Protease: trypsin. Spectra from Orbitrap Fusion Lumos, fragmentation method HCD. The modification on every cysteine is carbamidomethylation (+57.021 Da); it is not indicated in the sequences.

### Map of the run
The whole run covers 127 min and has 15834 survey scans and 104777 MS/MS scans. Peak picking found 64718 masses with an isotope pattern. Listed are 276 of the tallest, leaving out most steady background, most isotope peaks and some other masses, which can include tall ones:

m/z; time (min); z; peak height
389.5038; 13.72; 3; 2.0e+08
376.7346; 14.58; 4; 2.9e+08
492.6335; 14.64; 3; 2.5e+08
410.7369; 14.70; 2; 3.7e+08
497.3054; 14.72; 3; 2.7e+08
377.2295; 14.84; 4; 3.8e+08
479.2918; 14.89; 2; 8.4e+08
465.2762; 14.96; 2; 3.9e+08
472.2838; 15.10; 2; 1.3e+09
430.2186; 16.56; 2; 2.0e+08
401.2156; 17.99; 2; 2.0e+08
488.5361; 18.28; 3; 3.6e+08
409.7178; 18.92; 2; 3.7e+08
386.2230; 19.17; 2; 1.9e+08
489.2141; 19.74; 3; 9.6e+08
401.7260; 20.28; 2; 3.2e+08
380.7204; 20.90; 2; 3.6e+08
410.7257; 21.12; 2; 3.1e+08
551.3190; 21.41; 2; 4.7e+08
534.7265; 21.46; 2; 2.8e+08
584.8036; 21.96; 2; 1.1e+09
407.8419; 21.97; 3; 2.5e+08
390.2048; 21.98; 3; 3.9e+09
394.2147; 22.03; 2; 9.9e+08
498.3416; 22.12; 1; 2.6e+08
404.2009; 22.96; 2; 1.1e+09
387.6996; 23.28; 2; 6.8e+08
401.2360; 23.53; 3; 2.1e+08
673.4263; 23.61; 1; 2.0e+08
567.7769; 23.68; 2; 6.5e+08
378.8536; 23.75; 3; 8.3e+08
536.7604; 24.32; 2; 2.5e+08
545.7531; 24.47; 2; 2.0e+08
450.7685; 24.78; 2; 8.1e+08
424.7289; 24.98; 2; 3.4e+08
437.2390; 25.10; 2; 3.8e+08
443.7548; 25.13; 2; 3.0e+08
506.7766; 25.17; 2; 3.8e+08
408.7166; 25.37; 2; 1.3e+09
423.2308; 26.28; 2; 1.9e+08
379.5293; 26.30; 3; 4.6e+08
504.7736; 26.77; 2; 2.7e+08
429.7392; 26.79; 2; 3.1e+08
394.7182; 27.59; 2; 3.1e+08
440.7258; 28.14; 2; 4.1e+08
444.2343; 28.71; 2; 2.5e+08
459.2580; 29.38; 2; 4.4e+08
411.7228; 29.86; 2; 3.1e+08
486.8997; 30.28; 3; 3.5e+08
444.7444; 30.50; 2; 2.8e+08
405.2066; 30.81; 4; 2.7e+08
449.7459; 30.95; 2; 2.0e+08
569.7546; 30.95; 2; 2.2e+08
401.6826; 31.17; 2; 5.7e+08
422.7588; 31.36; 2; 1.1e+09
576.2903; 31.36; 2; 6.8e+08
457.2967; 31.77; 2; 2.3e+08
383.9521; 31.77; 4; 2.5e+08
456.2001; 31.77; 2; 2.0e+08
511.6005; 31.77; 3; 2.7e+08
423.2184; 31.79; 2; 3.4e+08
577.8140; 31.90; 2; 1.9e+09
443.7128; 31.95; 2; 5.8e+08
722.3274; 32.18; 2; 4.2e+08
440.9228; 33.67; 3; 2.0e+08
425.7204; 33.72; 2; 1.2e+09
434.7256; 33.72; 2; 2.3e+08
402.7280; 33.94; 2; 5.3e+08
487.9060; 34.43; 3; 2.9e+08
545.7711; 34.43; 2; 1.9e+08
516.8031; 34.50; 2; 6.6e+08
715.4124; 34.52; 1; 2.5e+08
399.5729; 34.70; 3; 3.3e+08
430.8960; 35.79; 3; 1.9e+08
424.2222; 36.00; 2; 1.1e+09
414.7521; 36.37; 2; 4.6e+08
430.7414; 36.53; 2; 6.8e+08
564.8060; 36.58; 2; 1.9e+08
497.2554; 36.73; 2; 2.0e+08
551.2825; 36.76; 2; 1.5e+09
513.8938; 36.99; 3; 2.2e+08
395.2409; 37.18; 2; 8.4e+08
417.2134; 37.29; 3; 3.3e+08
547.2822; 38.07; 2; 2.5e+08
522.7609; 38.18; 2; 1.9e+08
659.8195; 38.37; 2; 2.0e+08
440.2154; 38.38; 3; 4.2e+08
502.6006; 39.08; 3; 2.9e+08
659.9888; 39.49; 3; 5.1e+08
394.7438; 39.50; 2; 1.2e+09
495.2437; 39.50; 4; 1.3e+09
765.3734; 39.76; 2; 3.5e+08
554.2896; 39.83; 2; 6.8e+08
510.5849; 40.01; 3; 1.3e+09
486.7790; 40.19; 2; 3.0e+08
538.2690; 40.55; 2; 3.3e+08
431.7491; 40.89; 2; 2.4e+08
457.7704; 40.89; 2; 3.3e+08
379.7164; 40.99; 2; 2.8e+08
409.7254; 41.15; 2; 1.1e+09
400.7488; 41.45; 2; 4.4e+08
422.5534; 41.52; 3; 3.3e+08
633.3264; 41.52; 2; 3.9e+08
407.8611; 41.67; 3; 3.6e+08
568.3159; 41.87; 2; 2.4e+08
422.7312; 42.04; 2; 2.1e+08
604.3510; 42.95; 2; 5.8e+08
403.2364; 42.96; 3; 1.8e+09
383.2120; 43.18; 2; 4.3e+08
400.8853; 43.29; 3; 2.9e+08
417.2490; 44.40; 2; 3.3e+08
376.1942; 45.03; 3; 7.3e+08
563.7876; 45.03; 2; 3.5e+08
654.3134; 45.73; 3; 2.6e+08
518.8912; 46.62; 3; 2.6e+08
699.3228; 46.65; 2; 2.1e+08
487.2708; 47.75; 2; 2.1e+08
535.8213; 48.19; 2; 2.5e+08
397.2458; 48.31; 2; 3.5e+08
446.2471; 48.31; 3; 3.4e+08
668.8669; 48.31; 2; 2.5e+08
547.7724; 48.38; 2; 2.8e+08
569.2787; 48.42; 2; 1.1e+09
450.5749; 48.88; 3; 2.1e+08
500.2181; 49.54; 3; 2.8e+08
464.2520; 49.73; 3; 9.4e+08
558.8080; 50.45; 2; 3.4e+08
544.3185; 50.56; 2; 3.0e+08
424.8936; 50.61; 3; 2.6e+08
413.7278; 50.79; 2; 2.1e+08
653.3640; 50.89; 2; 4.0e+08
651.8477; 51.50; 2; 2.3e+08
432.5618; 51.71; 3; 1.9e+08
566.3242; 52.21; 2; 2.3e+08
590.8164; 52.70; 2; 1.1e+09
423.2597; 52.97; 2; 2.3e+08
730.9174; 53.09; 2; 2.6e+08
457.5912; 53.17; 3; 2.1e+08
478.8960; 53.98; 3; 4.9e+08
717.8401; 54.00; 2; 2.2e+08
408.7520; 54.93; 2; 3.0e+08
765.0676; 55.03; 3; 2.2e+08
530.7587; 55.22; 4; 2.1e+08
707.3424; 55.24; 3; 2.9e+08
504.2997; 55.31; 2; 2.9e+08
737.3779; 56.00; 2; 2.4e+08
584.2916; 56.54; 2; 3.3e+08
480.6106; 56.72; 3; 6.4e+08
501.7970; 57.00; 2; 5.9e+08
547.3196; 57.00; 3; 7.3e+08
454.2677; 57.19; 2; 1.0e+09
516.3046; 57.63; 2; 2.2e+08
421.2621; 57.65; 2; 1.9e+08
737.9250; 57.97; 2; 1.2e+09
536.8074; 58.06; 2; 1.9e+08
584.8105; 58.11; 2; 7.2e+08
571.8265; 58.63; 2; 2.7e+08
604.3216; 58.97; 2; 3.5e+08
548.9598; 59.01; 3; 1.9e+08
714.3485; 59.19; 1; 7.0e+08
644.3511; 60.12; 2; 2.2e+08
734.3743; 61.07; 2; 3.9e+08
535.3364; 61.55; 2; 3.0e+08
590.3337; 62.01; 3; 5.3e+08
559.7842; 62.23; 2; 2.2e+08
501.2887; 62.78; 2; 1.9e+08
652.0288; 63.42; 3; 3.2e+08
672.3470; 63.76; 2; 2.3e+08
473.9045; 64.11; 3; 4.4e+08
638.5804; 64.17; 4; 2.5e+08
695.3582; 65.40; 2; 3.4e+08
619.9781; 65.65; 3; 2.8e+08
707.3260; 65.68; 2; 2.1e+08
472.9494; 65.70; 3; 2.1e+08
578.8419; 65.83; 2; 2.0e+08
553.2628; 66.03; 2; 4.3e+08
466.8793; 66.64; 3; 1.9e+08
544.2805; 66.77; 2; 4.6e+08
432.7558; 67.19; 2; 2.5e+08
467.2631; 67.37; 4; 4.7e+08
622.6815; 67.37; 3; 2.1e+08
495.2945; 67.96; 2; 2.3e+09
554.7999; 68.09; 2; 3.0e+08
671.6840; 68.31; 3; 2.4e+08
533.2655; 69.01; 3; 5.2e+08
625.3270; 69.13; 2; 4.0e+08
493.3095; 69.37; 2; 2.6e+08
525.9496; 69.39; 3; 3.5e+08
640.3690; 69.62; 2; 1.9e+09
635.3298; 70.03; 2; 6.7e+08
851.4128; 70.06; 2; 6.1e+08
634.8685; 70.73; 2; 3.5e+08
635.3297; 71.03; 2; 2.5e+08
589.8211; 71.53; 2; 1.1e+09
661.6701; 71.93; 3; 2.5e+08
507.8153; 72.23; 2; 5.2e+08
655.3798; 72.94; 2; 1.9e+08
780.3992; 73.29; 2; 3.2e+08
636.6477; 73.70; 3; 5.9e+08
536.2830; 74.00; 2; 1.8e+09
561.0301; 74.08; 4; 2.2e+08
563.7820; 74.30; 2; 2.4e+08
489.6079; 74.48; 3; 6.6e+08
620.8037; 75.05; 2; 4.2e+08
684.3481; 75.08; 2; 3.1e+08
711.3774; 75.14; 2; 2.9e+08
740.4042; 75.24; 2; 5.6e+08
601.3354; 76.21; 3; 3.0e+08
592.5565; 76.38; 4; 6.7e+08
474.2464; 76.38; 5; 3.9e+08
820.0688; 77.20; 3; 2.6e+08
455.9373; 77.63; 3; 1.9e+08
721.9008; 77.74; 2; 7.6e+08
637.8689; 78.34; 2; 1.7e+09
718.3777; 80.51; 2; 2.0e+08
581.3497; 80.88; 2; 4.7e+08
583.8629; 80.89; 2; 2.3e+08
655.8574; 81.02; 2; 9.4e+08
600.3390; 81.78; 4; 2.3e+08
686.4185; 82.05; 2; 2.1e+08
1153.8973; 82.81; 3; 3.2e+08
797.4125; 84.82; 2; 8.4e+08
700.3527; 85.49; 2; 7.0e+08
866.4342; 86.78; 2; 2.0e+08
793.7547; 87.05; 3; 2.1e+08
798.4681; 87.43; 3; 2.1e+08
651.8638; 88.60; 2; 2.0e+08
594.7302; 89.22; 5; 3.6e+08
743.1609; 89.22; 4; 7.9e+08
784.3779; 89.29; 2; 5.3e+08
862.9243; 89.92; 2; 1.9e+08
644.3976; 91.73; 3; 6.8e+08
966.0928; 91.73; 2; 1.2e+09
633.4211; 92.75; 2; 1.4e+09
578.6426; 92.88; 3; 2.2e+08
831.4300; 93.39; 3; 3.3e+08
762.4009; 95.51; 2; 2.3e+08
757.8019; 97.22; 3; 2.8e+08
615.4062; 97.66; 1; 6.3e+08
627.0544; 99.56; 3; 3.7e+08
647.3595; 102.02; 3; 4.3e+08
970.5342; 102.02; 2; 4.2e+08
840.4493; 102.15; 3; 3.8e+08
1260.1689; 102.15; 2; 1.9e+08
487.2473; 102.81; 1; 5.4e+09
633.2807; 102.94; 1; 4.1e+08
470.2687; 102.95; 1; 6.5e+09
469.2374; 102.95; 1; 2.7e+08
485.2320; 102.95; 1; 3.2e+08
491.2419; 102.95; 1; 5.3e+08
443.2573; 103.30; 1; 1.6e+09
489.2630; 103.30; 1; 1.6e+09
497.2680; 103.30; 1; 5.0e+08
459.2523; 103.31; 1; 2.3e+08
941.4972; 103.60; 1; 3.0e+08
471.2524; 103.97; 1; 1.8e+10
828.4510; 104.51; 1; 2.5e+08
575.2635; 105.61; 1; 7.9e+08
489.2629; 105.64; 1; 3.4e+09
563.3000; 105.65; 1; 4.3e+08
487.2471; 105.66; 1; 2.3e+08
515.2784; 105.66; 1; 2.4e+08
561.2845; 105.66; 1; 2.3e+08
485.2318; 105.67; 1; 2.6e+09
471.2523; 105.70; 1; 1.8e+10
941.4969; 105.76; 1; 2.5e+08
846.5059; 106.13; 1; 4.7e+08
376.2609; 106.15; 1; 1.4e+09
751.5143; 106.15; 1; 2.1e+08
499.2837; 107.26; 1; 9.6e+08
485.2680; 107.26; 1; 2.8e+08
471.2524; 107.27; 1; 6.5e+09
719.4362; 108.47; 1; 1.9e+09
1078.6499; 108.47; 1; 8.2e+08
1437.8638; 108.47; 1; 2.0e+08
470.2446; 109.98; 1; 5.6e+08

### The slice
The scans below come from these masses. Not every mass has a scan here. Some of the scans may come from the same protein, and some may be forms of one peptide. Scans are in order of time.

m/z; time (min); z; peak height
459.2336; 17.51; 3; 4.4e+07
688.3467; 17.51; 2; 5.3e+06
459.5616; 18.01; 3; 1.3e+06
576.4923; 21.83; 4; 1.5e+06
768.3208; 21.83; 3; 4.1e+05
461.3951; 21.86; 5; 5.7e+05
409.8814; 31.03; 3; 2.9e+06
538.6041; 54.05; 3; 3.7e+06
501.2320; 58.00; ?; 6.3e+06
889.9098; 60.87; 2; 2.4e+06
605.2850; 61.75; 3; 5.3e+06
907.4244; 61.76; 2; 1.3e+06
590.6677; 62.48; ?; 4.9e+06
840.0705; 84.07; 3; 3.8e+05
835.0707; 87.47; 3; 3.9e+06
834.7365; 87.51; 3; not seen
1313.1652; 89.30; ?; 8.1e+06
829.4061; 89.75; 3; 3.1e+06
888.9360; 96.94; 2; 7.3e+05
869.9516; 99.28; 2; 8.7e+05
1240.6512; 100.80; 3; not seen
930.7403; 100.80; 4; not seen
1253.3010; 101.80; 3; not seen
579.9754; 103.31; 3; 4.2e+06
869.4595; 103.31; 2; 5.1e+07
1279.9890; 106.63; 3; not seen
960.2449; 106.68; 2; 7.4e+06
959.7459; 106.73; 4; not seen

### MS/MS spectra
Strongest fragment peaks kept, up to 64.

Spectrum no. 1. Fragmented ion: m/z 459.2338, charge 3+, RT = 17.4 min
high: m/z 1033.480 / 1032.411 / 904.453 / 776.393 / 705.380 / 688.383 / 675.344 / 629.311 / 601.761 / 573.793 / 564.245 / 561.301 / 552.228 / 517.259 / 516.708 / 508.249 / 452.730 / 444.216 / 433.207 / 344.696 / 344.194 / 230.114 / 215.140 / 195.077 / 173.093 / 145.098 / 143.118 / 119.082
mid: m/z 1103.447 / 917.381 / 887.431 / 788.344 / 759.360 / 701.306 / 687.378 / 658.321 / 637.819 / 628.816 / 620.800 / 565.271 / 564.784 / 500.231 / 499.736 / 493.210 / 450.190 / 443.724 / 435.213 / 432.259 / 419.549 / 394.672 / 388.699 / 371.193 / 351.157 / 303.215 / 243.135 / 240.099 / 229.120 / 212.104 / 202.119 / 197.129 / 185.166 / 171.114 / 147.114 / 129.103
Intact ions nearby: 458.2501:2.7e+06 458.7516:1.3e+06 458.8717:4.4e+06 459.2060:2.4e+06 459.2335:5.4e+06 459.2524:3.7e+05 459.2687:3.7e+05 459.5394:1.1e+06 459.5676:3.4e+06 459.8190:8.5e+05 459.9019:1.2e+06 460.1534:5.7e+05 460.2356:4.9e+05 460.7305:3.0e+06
Fragment annotation: y1-H2O (129.103); y1 (147.114); a2 (202.119); b2-H2O (212.104); internal-IE-CO (215.140); b2 (230.114); internal-IE (243.135); y2 (303.215); internal-QIE (371.193); y6++ (388.699); y3 (432.259); y7-H2O++ (443.724); y7-NH3++ (444.216); y7++ (452.730); y8-H2O++ (508.249); y4 (561.301); y9-H2O++ (564.784); y9++ (573.793); y10-H2O++ (628.816); y10-NH3++ (629.311); y10++ (637.819); y5-NH3 (658.321); y5 (675.344); y6-NH3 (759.360); y6 (776.393); y7-NH3 (887.431); y7 (904.453)
Putative peptide: TQIEQTNEERK
Confidence in the match: 0.99

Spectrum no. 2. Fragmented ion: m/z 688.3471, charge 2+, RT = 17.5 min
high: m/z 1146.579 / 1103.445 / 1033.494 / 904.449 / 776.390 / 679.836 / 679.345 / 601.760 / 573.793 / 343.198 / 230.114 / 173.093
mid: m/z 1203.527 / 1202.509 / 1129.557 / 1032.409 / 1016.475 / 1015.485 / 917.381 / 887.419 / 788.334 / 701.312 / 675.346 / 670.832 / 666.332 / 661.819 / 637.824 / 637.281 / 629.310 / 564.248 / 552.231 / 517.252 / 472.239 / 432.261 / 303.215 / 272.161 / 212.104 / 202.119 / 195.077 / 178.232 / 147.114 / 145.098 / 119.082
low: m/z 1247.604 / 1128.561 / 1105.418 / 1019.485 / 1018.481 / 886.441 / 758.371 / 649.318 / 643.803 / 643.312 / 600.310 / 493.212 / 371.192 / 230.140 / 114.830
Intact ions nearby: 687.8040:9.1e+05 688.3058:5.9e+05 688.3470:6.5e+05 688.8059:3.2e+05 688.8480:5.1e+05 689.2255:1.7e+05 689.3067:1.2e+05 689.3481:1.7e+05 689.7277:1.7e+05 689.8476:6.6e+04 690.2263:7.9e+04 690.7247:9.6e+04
The same neutral mass as scan 1, in a different charge state and at about the same time. The peaks in common include scan 1's y1, y2, y3, y5, y6, y7, y9++ and y10++.
Fragment annotation: y1 (147.114); a2 (202.119); b2-H2O (212.104); b2 (230.114); y2 (303.215); b3 (343.198); internal-QIE (371.192); y3 (432.261); b4 (472.239); y8++ (517.252); y9++ (573.793); y10-NH3++ (629.310); y10++ (637.824); y5 (675.346); parent-H2O++ (679.345); parent-NH3++ (679.836); y6 (776.390); y7-H2O (886.441); y7-NH3 (887.419); y7 (904.449); y8-H2O (1015.485); y8-NH3 (1016.475); y8 (1033.494); y9-H2O (1128.561); y9-NH3 (1129.557); y9 (1146.579)
Putative peptide: TQIEQTNEERK
Confidence in the match: 0.99

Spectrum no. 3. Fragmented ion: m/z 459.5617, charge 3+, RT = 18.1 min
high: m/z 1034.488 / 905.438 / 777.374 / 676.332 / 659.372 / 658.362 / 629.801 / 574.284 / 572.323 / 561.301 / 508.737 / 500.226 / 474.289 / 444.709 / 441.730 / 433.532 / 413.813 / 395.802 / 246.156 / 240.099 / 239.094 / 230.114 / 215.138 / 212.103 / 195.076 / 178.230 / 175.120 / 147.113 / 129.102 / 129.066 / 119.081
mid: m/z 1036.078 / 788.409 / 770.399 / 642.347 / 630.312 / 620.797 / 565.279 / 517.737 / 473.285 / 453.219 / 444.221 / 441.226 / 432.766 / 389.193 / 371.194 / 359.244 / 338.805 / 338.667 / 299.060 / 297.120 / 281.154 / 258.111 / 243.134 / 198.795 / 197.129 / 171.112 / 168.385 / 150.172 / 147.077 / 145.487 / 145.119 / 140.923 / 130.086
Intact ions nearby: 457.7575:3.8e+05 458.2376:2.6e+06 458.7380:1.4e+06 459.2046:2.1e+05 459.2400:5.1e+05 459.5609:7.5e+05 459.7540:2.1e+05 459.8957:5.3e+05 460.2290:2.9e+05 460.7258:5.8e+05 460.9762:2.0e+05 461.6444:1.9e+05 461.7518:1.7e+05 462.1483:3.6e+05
Against scan 2, the neutral mass is about 0.98 Da heavier. Shared peaks include that scan's b2 and y1. Moved by the same mass, divided by the ion's charge: that scan's y5 to 676.332, y6 to 777.374, y7 to 905.438, y8 to 1034.488, y8++ to 517.737.
Fragment annotation: y1-H2O (129.102); y1-NH3 (130.086); y1 (147.113); b2-H2O (212.103); b2 (230.114); y4++ (281.154); y5++ (338.667); internal-QIE (371.194); y6++ (389.193); y7-H2O++ (444.221); y7-NH3++ (444.709); y7++ (453.219); y8-H2O++ (508.737); y8++ (517.737); y4 (561.301); y9-H2O++ (565.279); y9++ (574.284); y10-NH3++ (629.801); y5 (676.332); y6 (777.374); y7 (905.438); y8 (1034.488)
Putative peptide: TQIEQTN(deam)EERK
Confidence in the match: 0.99

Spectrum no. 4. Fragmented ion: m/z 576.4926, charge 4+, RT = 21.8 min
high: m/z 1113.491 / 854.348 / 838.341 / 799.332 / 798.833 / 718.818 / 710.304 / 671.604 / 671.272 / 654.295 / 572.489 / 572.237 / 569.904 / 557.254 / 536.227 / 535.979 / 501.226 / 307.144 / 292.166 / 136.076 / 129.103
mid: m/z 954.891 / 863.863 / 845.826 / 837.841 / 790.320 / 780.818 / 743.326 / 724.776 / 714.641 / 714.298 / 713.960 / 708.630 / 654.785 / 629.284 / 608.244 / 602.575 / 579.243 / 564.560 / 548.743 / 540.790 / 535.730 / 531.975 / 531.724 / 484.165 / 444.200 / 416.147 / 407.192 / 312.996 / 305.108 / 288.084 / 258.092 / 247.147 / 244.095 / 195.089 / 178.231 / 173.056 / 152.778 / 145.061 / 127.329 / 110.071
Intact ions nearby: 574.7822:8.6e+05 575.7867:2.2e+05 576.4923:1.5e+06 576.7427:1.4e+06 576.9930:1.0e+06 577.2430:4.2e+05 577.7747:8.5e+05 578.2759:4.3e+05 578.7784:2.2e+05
Fragment annotation: immonium H (110.071); y1-H2O (129.103); immonium Y (136.076); internal-DG-CO (145.061); internal-DG (173.056); internal-GH (195.089); internal-DQ (244.095); internal-PC (258.092); internal-DGD (288.084); b2 (292.166); y2 (307.144); b3 (407.192); y3 (444.200); internal-CEGH (484.165); y4 (501.226); y18++++ (535.730); y18++++ isotope (535.979); y18++++ 2nd isotope (536.227); y9-NH3++ (548.743); y9++ (557.254); parent-NH3++++ (572.237); parent-NH3++++ isotope (572.489); b5 (579.243); y5 (629.284); y11++ (654.295); y17+++ (671.272); y17+++ isotope (671.604); y12-NH3++ (710.304); y18+++ (713.960); y18+++ isotope (714.298); y12++ (718.818); y6 (743.326); b13++ (780.818); y13-NH3++ (790.320); y13++ (798.833); y13++ isotope (799.332); b14++ (837.841); b14++ isotope (838.341); y14-NH3++ (854.348); y9 (1113.491)
Putative peptide: YKDGDQCEGHPCLNQGHCK
Confidence in the match: 0.99

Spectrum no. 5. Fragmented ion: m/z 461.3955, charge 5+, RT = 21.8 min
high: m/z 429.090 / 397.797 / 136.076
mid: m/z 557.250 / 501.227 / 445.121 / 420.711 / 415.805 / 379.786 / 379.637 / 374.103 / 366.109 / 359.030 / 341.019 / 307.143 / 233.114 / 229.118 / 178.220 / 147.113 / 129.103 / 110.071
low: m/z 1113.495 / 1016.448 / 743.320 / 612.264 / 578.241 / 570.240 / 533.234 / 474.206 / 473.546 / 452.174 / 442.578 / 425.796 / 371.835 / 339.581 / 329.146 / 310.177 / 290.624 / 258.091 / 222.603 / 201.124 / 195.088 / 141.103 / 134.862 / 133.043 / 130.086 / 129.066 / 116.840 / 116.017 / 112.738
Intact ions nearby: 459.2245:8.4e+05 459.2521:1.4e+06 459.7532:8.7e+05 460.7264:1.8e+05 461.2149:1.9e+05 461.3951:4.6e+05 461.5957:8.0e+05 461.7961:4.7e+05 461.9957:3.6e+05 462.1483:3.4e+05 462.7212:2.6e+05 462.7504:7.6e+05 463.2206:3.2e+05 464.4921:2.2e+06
The same neutral mass as scan 4, at another charge and at about the same time. The peaks in common include scan 4's y2, y4, y6, y9 and y9++.
Fragment annotation: immonium H (110.071); y1-H2O (129.103); y1-NH3 (130.086); immonium C(cam) (133.043); immonium Y (136.076); y1 (147.113); y3++ (222.603); y2 (307.143); y9+++ (371.835); y4 (501.227); y9++ (557.250); y5-NH3 (612.264); y6 (743.320); y8 (1016.448); y9 (1113.495)
Putative peptide: YKDGDQCEGHPCLNQGHCK
Confidence in the match: 0.90

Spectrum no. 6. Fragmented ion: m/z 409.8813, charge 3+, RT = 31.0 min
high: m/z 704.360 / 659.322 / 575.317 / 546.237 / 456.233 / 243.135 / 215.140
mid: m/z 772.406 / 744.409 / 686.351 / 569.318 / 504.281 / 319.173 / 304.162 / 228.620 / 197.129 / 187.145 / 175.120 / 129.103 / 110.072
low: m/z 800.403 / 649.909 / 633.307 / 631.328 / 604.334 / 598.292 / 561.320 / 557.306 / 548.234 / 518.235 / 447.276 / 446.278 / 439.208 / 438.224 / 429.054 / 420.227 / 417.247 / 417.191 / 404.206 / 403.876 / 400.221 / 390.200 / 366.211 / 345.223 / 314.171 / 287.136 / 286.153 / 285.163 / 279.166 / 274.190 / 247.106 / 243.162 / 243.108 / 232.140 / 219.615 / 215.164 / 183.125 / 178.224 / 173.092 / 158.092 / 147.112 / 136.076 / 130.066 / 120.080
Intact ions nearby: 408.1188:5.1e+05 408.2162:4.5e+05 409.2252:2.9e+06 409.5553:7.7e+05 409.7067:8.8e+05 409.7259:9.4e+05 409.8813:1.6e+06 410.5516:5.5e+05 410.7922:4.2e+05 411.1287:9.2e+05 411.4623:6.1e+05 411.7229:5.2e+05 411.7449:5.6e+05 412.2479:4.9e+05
Fragment annotation: immonium H (110.072); y1-NH3 (158.092); y1 (175.120); y4-H2O++ (219.615); y4++ (228.620); y2 (232.140); y5++ (285.163); b2 (286.153); y3 (319.173); parent-H2O+++ (403.876); parent-NH3+++ (404.206); b3 (417.191); y4-H2O (438.224); y4-NH3 (439.208); y4 (456.233); b4 (546.237); y5 (569.318); a5 (631.328); b5 (659.322); a6 (744.409); b6 (772.406)
Putative peptide: REMEILHSGR
Confidence in the match: 0.99

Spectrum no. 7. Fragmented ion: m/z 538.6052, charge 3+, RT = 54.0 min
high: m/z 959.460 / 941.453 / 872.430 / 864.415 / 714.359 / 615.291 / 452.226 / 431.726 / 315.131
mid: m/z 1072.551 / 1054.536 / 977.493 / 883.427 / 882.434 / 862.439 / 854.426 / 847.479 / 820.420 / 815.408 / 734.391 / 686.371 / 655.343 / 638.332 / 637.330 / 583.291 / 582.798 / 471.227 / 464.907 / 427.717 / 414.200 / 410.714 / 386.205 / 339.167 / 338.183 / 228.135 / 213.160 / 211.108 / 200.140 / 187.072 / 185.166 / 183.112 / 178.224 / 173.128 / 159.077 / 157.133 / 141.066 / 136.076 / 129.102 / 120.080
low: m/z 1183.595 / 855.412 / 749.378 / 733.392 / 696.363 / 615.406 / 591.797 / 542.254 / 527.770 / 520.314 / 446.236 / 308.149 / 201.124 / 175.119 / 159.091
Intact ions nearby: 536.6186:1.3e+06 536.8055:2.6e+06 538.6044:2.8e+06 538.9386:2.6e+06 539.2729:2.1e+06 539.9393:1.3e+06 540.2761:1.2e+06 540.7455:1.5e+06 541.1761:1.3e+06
Fragment annotation: immonium Y (136.076); a2 (159.077); internal-LS-CO (173.128); y1 (175.119); internal-LS-H2O (183.112); b2 (187.072); internal-QV-CO (200.140); internal-LS (201.124); internal-QV (228.135); y4++ (308.149); b3 (315.131); y2 (338.183); a4 (386.205); b4 (414.200); y7-H2O++ (427.717); y3 (452.226); y8-H2O++ (471.227); y9-H2O++ (527.770); b5 (542.254); y10-H2O++ (591.797); y4 (615.291); b6-H2O (637.330); b6 (655.343); y5 (714.359); y6 (815.408); y7-H2O (854.426); y7 (872.430); b9-H2O (882.434); y8-H2O (941.453); y8 (959.460); y9-H2O (1054.536); y9 (1072.551)
Putative peptide: GEQVQLSGTVYNYR
Confidence in the match: 0.99

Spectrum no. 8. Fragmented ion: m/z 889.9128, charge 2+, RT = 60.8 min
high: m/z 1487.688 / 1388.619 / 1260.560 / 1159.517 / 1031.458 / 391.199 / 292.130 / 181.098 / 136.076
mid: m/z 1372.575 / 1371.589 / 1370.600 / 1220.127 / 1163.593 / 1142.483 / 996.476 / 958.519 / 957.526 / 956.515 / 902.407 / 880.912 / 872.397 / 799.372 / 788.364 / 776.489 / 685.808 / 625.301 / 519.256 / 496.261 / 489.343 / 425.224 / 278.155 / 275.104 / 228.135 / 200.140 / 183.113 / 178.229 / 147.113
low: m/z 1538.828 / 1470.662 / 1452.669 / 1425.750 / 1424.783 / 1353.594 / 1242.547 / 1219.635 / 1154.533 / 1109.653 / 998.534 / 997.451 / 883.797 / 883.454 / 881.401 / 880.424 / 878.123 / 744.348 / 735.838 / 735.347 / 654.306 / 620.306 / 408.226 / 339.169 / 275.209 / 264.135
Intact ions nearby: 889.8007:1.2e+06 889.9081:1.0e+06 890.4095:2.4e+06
Fragment annotation: immonium Y (136.076); y1 (147.113); internal-QV-CO (200.140); internal-QV (228.135); a2 (264.135); b2-NH3 (275.104); y2 (278.155); b2 (292.130); b3 (391.199); y3 (425.224); y4 (496.261); b4 (519.256); b5 (620.306); y5 (625.301); y11-H2O++ (685.808); y12-H2O++ (735.347); y12-NH3++ (735.838); y12++ (744.348); y6 (788.364); y13-H2O++ (799.372); parent-H2O++ (880.912); parent-NH3++ (881.401); y7 (902.407); y8 (1031.458); y9-NH3 (1142.483); y9 (1159.517); y10-H2O (1242.547); y10 (1260.560); y11-H2O (1370.600); y11-NH3 (1371.589); y11 (1388.619); y12-NH3 (1470.662); y12 (1487.688)
Putative peptide: YQVQTQENYEAFMK
Confidence in the match: 0.99

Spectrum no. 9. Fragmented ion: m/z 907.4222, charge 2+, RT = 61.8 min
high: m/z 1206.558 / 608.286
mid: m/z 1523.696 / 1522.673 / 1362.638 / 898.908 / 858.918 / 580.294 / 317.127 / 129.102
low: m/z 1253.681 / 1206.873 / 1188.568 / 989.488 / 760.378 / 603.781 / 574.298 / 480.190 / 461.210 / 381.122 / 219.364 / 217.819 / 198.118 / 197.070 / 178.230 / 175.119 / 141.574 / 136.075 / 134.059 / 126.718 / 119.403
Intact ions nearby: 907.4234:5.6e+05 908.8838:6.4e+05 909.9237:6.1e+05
Fragment annotation: immonium Y (136.075); y1 (175.119); internal-CGV (317.127); internal-YCG (381.122); y4 (461.210); internal-YCGV (480.190); y5 (574.298); a5 (580.294); y10++ (603.781); b5 (608.286); y6 (760.378); parent-NH3++ (898.908); y10 (1206.558); y12 (1362.638); y13 (1522.673)
Putative peptide: KYCGVPGEYWLGNDR
Confidence in the match: 0.99

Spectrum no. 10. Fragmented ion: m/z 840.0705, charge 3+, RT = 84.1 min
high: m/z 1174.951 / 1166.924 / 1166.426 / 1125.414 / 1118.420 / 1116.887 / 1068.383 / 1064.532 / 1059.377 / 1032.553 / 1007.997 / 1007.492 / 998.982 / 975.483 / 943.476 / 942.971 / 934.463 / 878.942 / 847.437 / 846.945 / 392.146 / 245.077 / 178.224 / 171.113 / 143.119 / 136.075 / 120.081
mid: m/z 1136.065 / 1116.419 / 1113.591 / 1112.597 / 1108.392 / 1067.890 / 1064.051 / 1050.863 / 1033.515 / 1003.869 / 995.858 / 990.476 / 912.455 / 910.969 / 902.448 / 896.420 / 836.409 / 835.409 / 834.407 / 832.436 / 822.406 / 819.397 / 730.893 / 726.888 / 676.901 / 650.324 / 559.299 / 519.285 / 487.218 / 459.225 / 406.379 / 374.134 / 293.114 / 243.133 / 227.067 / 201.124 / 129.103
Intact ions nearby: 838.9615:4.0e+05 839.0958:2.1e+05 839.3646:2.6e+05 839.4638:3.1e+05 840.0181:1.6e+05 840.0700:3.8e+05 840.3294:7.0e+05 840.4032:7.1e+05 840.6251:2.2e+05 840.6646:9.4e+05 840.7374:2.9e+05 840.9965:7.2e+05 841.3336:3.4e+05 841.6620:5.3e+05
Fragment annotation: immonium F (120.081); y1-H2O (129.103); b2-H2O (227.067); b2 (245.077); b3-H2O (374.134); b3 (392.146); b4-H2O (487.218); y12++ (650.324); parent-NH3+++ (834.407); y15++ (835.409); y16++ (878.942); y8 (896.420); y17-CH4SO++ (910.969); y17-NH3++ (934.463); y17++ (942.971); y17++ isotope (943.476); y18-CH4SO++ (975.483); y18-NH3++ (998.982); y18++ (1007.492); y18++ isotope (1007.997)
Putative peptide: EDFLEQSEQLFGAKPM(ox)SLTGM(ox)K
Confidence in the match: 0.90

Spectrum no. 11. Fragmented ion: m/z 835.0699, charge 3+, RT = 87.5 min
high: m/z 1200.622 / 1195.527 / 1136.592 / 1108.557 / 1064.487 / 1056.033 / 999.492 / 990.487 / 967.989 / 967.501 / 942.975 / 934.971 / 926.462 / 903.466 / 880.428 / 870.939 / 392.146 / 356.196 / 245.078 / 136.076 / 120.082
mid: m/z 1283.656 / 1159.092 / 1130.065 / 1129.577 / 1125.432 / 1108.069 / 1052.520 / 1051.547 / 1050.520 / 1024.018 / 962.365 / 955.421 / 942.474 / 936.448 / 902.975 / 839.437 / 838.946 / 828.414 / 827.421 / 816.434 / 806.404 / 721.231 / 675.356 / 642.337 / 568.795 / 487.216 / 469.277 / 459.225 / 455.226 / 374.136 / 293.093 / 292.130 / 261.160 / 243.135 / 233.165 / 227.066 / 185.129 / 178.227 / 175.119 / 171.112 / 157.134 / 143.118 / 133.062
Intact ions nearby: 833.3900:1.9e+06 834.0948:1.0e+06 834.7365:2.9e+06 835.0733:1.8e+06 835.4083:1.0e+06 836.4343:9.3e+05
Fragment annotation: immonium F (120.082); b2-H2O (227.066); b2 (245.078); b3-H2O (374.136); b3 (392.146); b4-H2O (487.216); y11++ (568.795); y12++ (642.337); y8-CH4SO (816.434); y15++ (827.421); y16-CH4SO++ (838.946); y16++ (870.939); y8 (880.428); y17-CH4SO++ (902.975); y17-NH3++ (926.462); y17++ (934.971); y18-H2O++ (990.487); y18++ (999.492); y19++ (1056.033); y20++ (1129.577); y11 (1136.592); y12 (1283.656)
Putative peptide: EDFLEQSEQLFGAKPMSLTGM(ox)K via the M+1 peak
Confidence in the match: 0.45
Competing matches: EDFLEQSEQLFGAKPM(ox)SLTGMK via the M+1 peak, 0.45
The peaks do not settle the modification site.

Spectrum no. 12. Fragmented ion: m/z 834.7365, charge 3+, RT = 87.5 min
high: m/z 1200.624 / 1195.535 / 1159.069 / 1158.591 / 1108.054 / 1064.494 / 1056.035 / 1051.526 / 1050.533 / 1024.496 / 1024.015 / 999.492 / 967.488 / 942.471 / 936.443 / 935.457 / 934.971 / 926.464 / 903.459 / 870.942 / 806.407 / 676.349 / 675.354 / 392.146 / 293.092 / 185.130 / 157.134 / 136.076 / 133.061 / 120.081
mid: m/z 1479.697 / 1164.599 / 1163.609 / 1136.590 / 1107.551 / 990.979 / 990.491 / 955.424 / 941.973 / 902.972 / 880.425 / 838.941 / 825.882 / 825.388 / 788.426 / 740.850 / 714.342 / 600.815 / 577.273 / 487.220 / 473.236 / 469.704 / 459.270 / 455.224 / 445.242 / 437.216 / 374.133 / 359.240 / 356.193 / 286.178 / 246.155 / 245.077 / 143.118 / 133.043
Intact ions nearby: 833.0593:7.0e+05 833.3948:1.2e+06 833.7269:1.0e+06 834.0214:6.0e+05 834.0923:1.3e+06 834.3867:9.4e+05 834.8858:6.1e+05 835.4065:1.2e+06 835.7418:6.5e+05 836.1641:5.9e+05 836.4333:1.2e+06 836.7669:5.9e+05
Fragment annotation: immonium F (120.081); b2 (245.077); b3-H2O (374.133); b3 (392.146); b4-H2O (487.220); y16-CH4SO++ (838.941); y16++ (870.942); y8 (880.425); y17-CH4SO++ (902.972); y17-NH3++ (926.464); y17++ (934.971); y18-CH4SO++ (967.488); y18-H2O++ (990.491); y18-NH3++ (990.979); y18++ (999.492); y19++ (1056.035); y11 (1136.590)
Putative peptide: EDFLEQSEQLFGAKPM(ox)SLTGMK
Confidence in the match: 0.45
Competing matches: EDFLEQSEQLFGAKPMSLTGM(ox)K, 0.40
The peaks do not settle the modification site.
Looks chimeric with: STGGGLMEEMNAMLAR, 2+, precursor 834.38. Ions: y2 (246.155); y3 (359.240); b6 (473.236); y7 (806.407); y9 (1064.494); y10 (1195.535)

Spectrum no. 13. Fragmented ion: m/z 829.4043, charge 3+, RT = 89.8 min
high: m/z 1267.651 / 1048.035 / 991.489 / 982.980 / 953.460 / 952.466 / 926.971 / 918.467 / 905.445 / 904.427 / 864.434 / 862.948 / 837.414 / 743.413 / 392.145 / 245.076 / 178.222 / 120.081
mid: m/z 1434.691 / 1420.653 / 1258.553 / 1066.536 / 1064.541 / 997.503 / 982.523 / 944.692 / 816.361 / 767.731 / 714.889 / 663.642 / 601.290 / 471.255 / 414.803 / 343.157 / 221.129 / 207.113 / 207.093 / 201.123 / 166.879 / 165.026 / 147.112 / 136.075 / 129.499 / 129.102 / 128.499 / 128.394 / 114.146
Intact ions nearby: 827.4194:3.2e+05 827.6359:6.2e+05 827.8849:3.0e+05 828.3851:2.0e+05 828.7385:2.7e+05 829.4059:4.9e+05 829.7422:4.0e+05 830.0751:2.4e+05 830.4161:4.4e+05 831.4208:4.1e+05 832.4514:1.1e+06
Relative to scan 10, this peptide measures about 32.00 Da lighter. Recurring here: that scan's b2 and b3. Moved by the same mass, divided by the ion's charge: scan 10's y8 to 864.434, y16++ to 862.948, y17++ to 926.971, y18++ to 991.489.
Fragment annotation: immonium F (120.081); y1-H2O (129.102); y1 (147.112); internal-SL (201.123); b2 (245.076); b3 (392.145); y16++ (862.948); y8 (864.434); y17-NH3++ (918.467); y17++ (926.971); y18-NH3++ (982.980); y18++ (991.489); y19++ (1048.035); y12 (1267.651)
Putative peptide: EDFLEQSEQLFGAKPMSLTGMK
Confidence in the match: 0.90

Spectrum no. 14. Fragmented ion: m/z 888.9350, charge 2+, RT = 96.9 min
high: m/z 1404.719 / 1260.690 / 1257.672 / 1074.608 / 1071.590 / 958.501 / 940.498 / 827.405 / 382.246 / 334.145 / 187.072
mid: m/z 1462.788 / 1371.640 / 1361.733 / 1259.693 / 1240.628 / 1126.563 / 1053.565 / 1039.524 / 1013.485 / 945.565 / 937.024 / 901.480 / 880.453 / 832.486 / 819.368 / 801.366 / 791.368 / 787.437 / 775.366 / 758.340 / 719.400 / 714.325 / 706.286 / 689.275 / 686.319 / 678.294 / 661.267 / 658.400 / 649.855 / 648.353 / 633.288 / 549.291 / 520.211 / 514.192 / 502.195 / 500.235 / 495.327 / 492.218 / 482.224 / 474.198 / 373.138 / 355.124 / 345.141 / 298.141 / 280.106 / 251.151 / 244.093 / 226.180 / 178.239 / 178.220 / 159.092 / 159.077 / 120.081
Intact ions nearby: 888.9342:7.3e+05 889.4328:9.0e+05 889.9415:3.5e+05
Fragment annotation: immonium F (120.081); a2 (159.077); immonium W (159.092); b2 (187.072); b3 (244.093); internal-LH (251.151); a4 (345.141); b4-H2O (355.124); b4 (373.138); y3 (382.246); y4 (495.327); b5-H2O (502.195); b5 (520.211); y5 (658.400); a6 (678.294); b6 (706.286); b13-NH3++ (758.340); y6 (787.437); b7-H2O (801.366); b7 (819.368); y7 (901.480); y8-H2O (940.498); y8 (958.501); y9-H2O (1053.565); y9 (1071.590); y10-NH3 (1240.628); y10 (1257.672); y11 (1404.719)
Putative peptide: GEGEFWLGNEYLHLL
Confidence in the match: 0.99

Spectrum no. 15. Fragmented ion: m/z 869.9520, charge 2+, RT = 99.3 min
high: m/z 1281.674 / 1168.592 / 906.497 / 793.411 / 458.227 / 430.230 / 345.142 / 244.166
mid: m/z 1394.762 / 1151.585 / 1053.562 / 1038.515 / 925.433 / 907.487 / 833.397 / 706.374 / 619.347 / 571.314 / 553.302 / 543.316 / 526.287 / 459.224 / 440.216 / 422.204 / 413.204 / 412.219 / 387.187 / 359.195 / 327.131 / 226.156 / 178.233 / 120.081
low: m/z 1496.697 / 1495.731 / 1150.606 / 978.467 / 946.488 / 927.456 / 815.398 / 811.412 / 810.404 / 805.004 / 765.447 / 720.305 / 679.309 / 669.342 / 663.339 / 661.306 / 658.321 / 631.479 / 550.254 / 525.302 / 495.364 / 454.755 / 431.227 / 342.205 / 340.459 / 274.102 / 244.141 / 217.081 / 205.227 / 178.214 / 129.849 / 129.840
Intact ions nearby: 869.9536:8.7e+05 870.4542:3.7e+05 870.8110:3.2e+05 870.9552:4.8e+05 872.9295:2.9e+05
Fragment annotation: immonium F (120.081); internal-TD (217.081); y2-H2O (226.156); y2 (244.166); b4-H2O (327.131); internal-DLL (342.205); b4 (345.142); y3 (359.195); internal-GTDL (387.187); a5 (430.230); b5-H2O (440.216); b5 (458.227); a6 (543.316); b6-H2O (553.302); b6 (571.314); y5 (619.347); y6 (706.374); y7 (793.411); b8-H2O (815.398); b8 (833.397); y8 (906.497); b9 (946.488); y9 (1053.562); y10 (1168.592); y11 (1281.674); y12 (1394.762); b14 (1495.731)
Putative peptide: AGTDLLN(deam)FLSSFIDPK
Confidence in the match: 0.99

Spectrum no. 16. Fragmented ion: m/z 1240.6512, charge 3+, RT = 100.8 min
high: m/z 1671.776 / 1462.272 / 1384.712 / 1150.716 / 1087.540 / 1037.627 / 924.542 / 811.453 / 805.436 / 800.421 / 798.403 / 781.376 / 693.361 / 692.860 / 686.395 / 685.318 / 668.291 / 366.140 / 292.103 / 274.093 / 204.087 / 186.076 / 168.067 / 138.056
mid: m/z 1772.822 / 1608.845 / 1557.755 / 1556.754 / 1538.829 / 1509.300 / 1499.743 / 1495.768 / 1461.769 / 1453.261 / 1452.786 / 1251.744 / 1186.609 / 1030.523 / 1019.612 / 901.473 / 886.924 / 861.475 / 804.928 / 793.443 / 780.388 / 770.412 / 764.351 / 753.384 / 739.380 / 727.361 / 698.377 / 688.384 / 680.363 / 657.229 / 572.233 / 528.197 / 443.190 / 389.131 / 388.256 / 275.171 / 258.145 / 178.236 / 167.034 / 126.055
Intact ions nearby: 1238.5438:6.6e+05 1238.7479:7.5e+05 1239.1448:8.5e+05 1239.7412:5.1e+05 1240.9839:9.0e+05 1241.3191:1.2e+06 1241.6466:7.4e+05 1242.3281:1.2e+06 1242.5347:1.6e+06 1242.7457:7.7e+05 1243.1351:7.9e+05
Fragment annotation: y2-NH3 (258.145); y2 (275.171); y3 (388.256); internal-TDGD (389.131); b4 (443.190); b5 (572.233); b6-NH3 (668.291); b6 (685.318); y6 (686.395); y13++ (692.860); y13++ isotope (693.361); a7 (770.412); b7-H2O (780.388); b7-NH3 (781.376); b7 (798.403); y7 (800.421); y17++ (886.924); y8 (901.473); y9 (1030.523); y10 (1087.540); y11 (1186.609); y13 (1384.712); y28-H2O++ (1452.786); y28-NH3++ (1453.261); y28++ (1461.769); y28++ isotope (1462.272); b14 (1495.768); y14 (1499.743); y29-H2O++ (1509.300); y15 (1556.754); y15 isotope (1557.755); b15 (1608.845); y16 (1671.776); y17 (1772.822)
Putative peptide: ANQEELLPEGSITLIILLTDGDPTVGETNPSNIQK
Confidence in the match: 0.99

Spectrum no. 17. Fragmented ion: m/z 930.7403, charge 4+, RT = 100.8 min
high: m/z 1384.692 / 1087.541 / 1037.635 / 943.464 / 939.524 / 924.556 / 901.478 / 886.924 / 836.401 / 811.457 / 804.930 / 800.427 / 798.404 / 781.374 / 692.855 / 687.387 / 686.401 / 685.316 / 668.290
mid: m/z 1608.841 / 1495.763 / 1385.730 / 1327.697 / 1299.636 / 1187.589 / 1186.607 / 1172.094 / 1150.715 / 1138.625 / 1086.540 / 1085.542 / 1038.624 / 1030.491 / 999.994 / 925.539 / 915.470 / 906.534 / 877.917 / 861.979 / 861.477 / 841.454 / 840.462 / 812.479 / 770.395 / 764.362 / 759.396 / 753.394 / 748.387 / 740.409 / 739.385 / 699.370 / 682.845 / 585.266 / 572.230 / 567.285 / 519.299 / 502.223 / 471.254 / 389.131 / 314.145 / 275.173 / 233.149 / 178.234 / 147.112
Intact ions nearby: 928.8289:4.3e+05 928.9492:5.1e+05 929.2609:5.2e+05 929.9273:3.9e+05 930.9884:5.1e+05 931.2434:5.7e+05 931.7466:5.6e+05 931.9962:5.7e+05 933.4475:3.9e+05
The same neutral mass as scan 16, in a different charge state and at about the same time. Recurring here: that scan's y2, y7, y8, y10, y11, y13, y13++ and y17++.
Fragment annotation: y1 (147.112); y2 (275.173); b3 (314.145); internal-TDGD (389.131); b5 (572.230); b6-NH3 (668.290); b6 (685.316); y13++ (692.855); b7-NH3 (781.374); b7 (798.404); y7 (800.427); y16++ (836.401); y17-H2O++ (877.917); y17++ (886.924); y8 (901.478); y18++ (943.464); y19++ (999.994); y10 (1087.541); y11 (1186.607); y13 (1384.692); b14 (1495.763); b15 (1608.841)
Putative peptide: ANQEELLPEGSITLIILLTDGDPTVGETNPSNIQK
Confidence in the match: 0.99

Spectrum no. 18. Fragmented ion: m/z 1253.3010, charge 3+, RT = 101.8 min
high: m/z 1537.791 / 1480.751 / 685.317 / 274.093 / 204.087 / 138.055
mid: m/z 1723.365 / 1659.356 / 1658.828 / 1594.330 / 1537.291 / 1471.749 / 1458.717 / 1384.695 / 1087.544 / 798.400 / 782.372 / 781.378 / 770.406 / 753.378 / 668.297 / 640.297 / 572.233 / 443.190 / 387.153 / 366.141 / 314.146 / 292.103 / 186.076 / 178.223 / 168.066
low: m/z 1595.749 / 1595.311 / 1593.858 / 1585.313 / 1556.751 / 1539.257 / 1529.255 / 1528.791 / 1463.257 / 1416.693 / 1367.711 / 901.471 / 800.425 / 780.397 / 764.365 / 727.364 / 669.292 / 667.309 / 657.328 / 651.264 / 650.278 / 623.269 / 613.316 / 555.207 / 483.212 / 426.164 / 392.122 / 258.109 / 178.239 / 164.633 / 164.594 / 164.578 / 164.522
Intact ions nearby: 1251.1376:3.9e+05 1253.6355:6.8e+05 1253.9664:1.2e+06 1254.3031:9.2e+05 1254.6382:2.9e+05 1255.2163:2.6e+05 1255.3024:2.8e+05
Fragment annotation: internal-QE (258.109); b3 (314.146); internal-QEE (387.153); b4-NH3 (426.164); b4 (443.190); b5-NH3 (555.207); b5 (572.233); b6-H2O (667.309); b6-NH3 (668.297); b6 (685.317); a7 (770.406); b7-H2O (780.397); b7-NH3 (781.378); b7 (798.400); y7 (800.425); y8 (901.471); y10 (1087.544); y26++ (1367.711); y13 (1384.695); y28-H2O++ (1471.749); y28++ (1480.751); y29-NH3++ (1528.791); y29++ (1537.291); y29++ isotope (1537.791); y15 (1556.751); y30-NH3++ (1585.313); y30++ (1593.858)
Putative peptide: ANQEELLPEGSITLIILLTDGDPTVGETNPSNIQK and a potassium ion in place of a proton (+37.956 Da), position not fixed by the fragments
Confidence in the match: 0.40

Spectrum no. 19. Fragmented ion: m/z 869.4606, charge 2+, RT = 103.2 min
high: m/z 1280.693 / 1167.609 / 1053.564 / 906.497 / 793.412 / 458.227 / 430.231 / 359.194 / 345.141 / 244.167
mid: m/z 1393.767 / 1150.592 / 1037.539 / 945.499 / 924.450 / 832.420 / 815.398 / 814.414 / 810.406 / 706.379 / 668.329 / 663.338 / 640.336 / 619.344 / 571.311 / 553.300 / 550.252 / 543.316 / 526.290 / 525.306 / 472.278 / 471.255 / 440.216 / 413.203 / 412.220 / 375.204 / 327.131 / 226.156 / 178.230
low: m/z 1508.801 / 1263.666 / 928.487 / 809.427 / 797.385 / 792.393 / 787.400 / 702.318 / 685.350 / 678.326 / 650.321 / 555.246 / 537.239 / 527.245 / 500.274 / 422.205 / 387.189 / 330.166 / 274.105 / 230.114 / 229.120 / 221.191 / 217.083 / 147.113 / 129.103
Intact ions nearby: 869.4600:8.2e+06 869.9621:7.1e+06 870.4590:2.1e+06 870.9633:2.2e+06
Compared with scan 15, the neutral mass is about 0.98 Da lighter. Shared peaks include that scan's b6, y2, y3, y5, y6, y7, y8 and y9. Moved by the same mass: scan 15's b8 to 832.420, b9 to 945.499, y10 to 1167.609, y11 to 1280.693, y12 to 1393.767.
Fragment annotation: y1-H2O (129.103); y1 (147.113); internal-TD (217.083); y2-H2O (226.156); internal-DL (229.120); b3 (230.114); y2 (244.167); internal-GTD (274.105); b4-H2O (327.131); internal-TDL (330.166); b4 (345.141); y3 (359.194); internal-LNF (375.204); internal-GTDL (387.189); a5 (430.231); b5-H2O (440.216); b5 (458.227); y4 (472.278); a6 (543.316); b6-H2O (553.300); b6 (571.311); y5 (619.344); b7-NH3 (668.329); b7 (685.350); y6 (706.379); y7 (793.412); b8-H2O (814.414); b8-NH3 (815.398); b8 (832.420); y8 (906.497); b9-NH3 (928.487); b9 (945.499); y9 (1053.564); y10 (1167.609); y11-NH3 (1263.666); y11 (1280.693); y12 (1393.767); y13 (1508.801)
Putative peptide: AGTDLLNFLSSFIDPK
Confidence in the match: 0.99

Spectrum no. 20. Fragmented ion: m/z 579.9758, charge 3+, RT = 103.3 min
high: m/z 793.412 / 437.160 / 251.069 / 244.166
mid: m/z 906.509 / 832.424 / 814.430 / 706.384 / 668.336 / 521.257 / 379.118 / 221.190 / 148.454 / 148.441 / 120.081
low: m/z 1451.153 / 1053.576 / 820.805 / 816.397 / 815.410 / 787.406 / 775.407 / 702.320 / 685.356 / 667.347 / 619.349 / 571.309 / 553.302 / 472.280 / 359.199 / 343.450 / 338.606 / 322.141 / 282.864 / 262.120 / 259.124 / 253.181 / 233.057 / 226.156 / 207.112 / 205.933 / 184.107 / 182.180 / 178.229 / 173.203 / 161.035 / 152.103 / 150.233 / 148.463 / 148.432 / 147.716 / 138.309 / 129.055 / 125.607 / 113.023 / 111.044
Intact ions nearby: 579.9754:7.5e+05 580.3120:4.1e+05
The same neutral mass as scan 19, at another charge and at about the same time. The peaks in common include scan 19's y2, y3, y4, y5, y6, y7, y8 and y9.
Fragment annotation: immonium F (120.081); y2-H2O (226.156); y2 (244.166); internal-SSF (322.141); y3 (359.199); y4 (472.280); b6-H2O (553.302); b6 (571.309); y5 (619.349); b7-H2O (667.347); b7-NH3 (668.336); b7 (685.356); y6 (706.384); y7-H2O (775.407); y7 (793.412); b8-H2O (814.430); b8-NH3 (815.410); b8 (832.424); y8 (906.509); y9 (1053.576)
Putative peptide: AGTDLLNFLSSFIDPK
Confidence in the match: 0.99

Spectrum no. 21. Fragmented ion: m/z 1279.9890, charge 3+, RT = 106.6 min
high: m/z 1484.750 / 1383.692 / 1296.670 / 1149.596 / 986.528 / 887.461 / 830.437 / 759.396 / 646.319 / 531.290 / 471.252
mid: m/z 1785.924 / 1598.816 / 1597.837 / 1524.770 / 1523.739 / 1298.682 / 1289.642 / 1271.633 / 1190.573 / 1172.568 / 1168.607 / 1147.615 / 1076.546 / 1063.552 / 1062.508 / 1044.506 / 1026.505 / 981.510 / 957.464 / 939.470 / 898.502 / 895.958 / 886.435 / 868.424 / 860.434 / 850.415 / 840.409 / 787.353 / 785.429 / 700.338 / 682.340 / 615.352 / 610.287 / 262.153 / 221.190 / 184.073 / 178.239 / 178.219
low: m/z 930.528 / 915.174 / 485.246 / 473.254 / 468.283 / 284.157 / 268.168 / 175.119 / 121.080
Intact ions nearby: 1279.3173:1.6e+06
Fragment annotation: y1 (175.119); y2 (262.153); internal-PVA (268.168); b3-H2O (284.157); y5 (531.290); internal-PVALFS (615.352); y6 (646.319); b6-H2O (700.338); y7 (759.396); b7-H2O (787.353); y8 (830.437); b8-H2O (886.435); y9 (887.461); b9-H2O (957.464); y10 (986.528); b10-H2O (1044.506); b10 (1062.508); y11 (1149.596); b12-H2O (1172.568); b12 (1190.573); b13-H2O (1271.633); b13 (1289.642); y12 (1296.670); y13 (1383.692); y14 (1484.750); b15 (1523.739); y15 (1597.837); y17 (1785.924)
Putative peptide: TLSETWSVASGAVFSPVALFSTLTSFYVGALDPTASR via the M+2 peak
Confidence in the match: 0.99

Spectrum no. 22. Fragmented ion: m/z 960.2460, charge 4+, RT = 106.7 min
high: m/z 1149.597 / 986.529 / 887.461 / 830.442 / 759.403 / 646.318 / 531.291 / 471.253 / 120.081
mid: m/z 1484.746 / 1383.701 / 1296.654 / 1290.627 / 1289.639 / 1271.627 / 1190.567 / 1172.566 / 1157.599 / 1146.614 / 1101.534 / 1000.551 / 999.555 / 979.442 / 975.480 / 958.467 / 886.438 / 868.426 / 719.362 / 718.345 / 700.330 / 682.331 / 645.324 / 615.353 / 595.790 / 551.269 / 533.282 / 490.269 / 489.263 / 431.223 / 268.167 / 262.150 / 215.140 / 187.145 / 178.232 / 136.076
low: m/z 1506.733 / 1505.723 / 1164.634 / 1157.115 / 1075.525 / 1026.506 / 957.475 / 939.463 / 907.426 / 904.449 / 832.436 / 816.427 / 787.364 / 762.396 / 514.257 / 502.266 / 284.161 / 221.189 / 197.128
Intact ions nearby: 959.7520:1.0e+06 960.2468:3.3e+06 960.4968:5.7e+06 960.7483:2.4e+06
Fragment annotation: immonium F (120.081); immonium Y (136.076); a2 (187.145); b2-H2O (197.128); b2 (215.140); y2 (262.150); internal-PVA (268.167); b3-H2O (284.161); b5-H2O (514.257); y5 (531.291); internal-PVALFS (615.353); y6 (646.318); b6-H2O (700.330); b6 (718.345); y7 (759.403); b7-H2O (787.364); y8 (830.442); b8-H2O (886.438); y9 (887.461); b8 (904.449); b9-H2O (957.475); y18-NH3++ (958.467); b9 (975.480); y10 (986.529); b11-H2O (1101.534); y11 (1149.597); y22++ (1157.115); b12-H2O (1172.566); b12 (1190.567); b13-H2O (1271.627); b13 (1289.639); y12 (1296.654); y13 (1383.701); y14 (1484.746); b15-H2O (1505.723); b15-H2O isotope (1506.733)
Putative peptide: TLSETWSVASGAVFSPVALFSTLTSFYVGALDPTASR via the M+2 peak
Confidence in the match: 0.99

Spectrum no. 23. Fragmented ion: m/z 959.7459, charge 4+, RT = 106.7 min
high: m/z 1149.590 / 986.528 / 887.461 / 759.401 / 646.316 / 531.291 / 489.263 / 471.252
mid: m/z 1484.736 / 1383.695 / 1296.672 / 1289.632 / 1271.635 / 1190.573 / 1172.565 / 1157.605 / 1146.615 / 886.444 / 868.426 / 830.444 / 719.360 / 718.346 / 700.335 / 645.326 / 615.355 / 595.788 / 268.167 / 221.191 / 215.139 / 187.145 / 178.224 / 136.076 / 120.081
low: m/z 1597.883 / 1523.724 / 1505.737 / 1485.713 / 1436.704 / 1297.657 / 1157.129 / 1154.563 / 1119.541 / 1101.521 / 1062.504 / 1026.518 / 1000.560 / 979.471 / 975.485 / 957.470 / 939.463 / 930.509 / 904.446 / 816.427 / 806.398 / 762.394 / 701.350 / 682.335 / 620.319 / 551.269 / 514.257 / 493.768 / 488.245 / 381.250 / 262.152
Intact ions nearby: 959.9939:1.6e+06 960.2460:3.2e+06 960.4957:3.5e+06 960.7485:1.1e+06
Fragment annotation: immonium F (120.081); immonium Y (136.076); a2 (187.145); b2 (215.139); y2 (262.152); internal-PVA (268.167); internal-PVAL (381.250); y10++ (493.768); b5-H2O (514.257); y5 (531.291); internal-PVALFS (615.355); y6 (646.316); b6-H2O (700.335); b6 (718.346); y7 (759.401); y8 (830.444); b8-H2O (886.444); y9 (887.461); b8 (904.446); b9-H2O (957.470); b9 (975.485); y10 (986.528); b10 (1062.504); b11-H2O (1101.521); b11 (1119.541); y11 (1149.590); y22++ (1157.129); b12-H2O (1172.565); b12 (1190.573); b13-H2O (1271.635); b13 (1289.632); y12 (1296.672); y13 (1383.695); b14 (1436.704); y14 (1484.736); b15-H2O (1505.737); b15 (1523.724)
Putative peptide: TLSETWSVASGAVFSPVALFSTLTSFYVGALDPTASR
Confidence in the match: 0.99

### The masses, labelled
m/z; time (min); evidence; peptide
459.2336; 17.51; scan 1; TQIEQTNEERK
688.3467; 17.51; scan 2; TQIEQTNEERK
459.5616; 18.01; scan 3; TQIEQTN(deam)EERK
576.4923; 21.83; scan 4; YKDGDQCEGHPCLNQGHCK
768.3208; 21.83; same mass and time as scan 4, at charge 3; YKDGDQCEGHPCLNQGHCK
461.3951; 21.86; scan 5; YKDGDQCEGHPCLNQGHCK
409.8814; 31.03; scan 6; REMEILHSGR
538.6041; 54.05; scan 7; GEQVQLSGTVYNYR
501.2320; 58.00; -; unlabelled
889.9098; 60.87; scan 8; YQVQTQENYEAFMK
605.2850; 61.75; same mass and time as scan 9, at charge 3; KYCGVPGEYWLGNDR
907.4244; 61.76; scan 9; KYCGVPGEYWLGNDR
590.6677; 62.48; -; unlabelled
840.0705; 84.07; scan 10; EDFLEQSEQLFGAKPM(ox)SLTGM(ox)K
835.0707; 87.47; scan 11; EDFLEQSEQLFGAKPMSLTGM(ox)K via the M+1 peak (site uncertain)
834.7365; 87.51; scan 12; EDFLEQSEQLFGAKPM(ox)SLTGMK (site uncertain)
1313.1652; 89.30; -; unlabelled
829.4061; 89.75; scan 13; EDFLEQSEQLFGAKPMSLTGMK
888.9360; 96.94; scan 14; GEGEFWLGNEYLHLL
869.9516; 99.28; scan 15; AGTDLLN(deam)FLSSFIDPK
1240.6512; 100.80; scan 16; ANQEELLPEGSITLIILLTDGDPTVGETNPSNIQK
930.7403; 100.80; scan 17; ANQEELLPEGSITLIILLTDGDPTVGETNPSNIQK
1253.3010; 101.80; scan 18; ANQEELLPEGSITLIILLTDGDPTVGETNPSNIQK with a potassium ion in place of a proton (+37.956 Da); the site is not settled (only a guess)
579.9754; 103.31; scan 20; AGTDLLNFLSSFIDPK
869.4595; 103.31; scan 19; AGTDLLNFLSSFIDPK
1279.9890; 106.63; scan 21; TLSETWSVASGAVFSPVALFSTLTSFYVGALDPTASR via the M+2 peak
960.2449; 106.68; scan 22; TLSETWSVASGAVFSPVALFSTLTSFYVGALDPTASR via the M+2 peak
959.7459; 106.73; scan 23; TLSETWSVASGAVFSPVALFSTLTSFYVGALDPTASR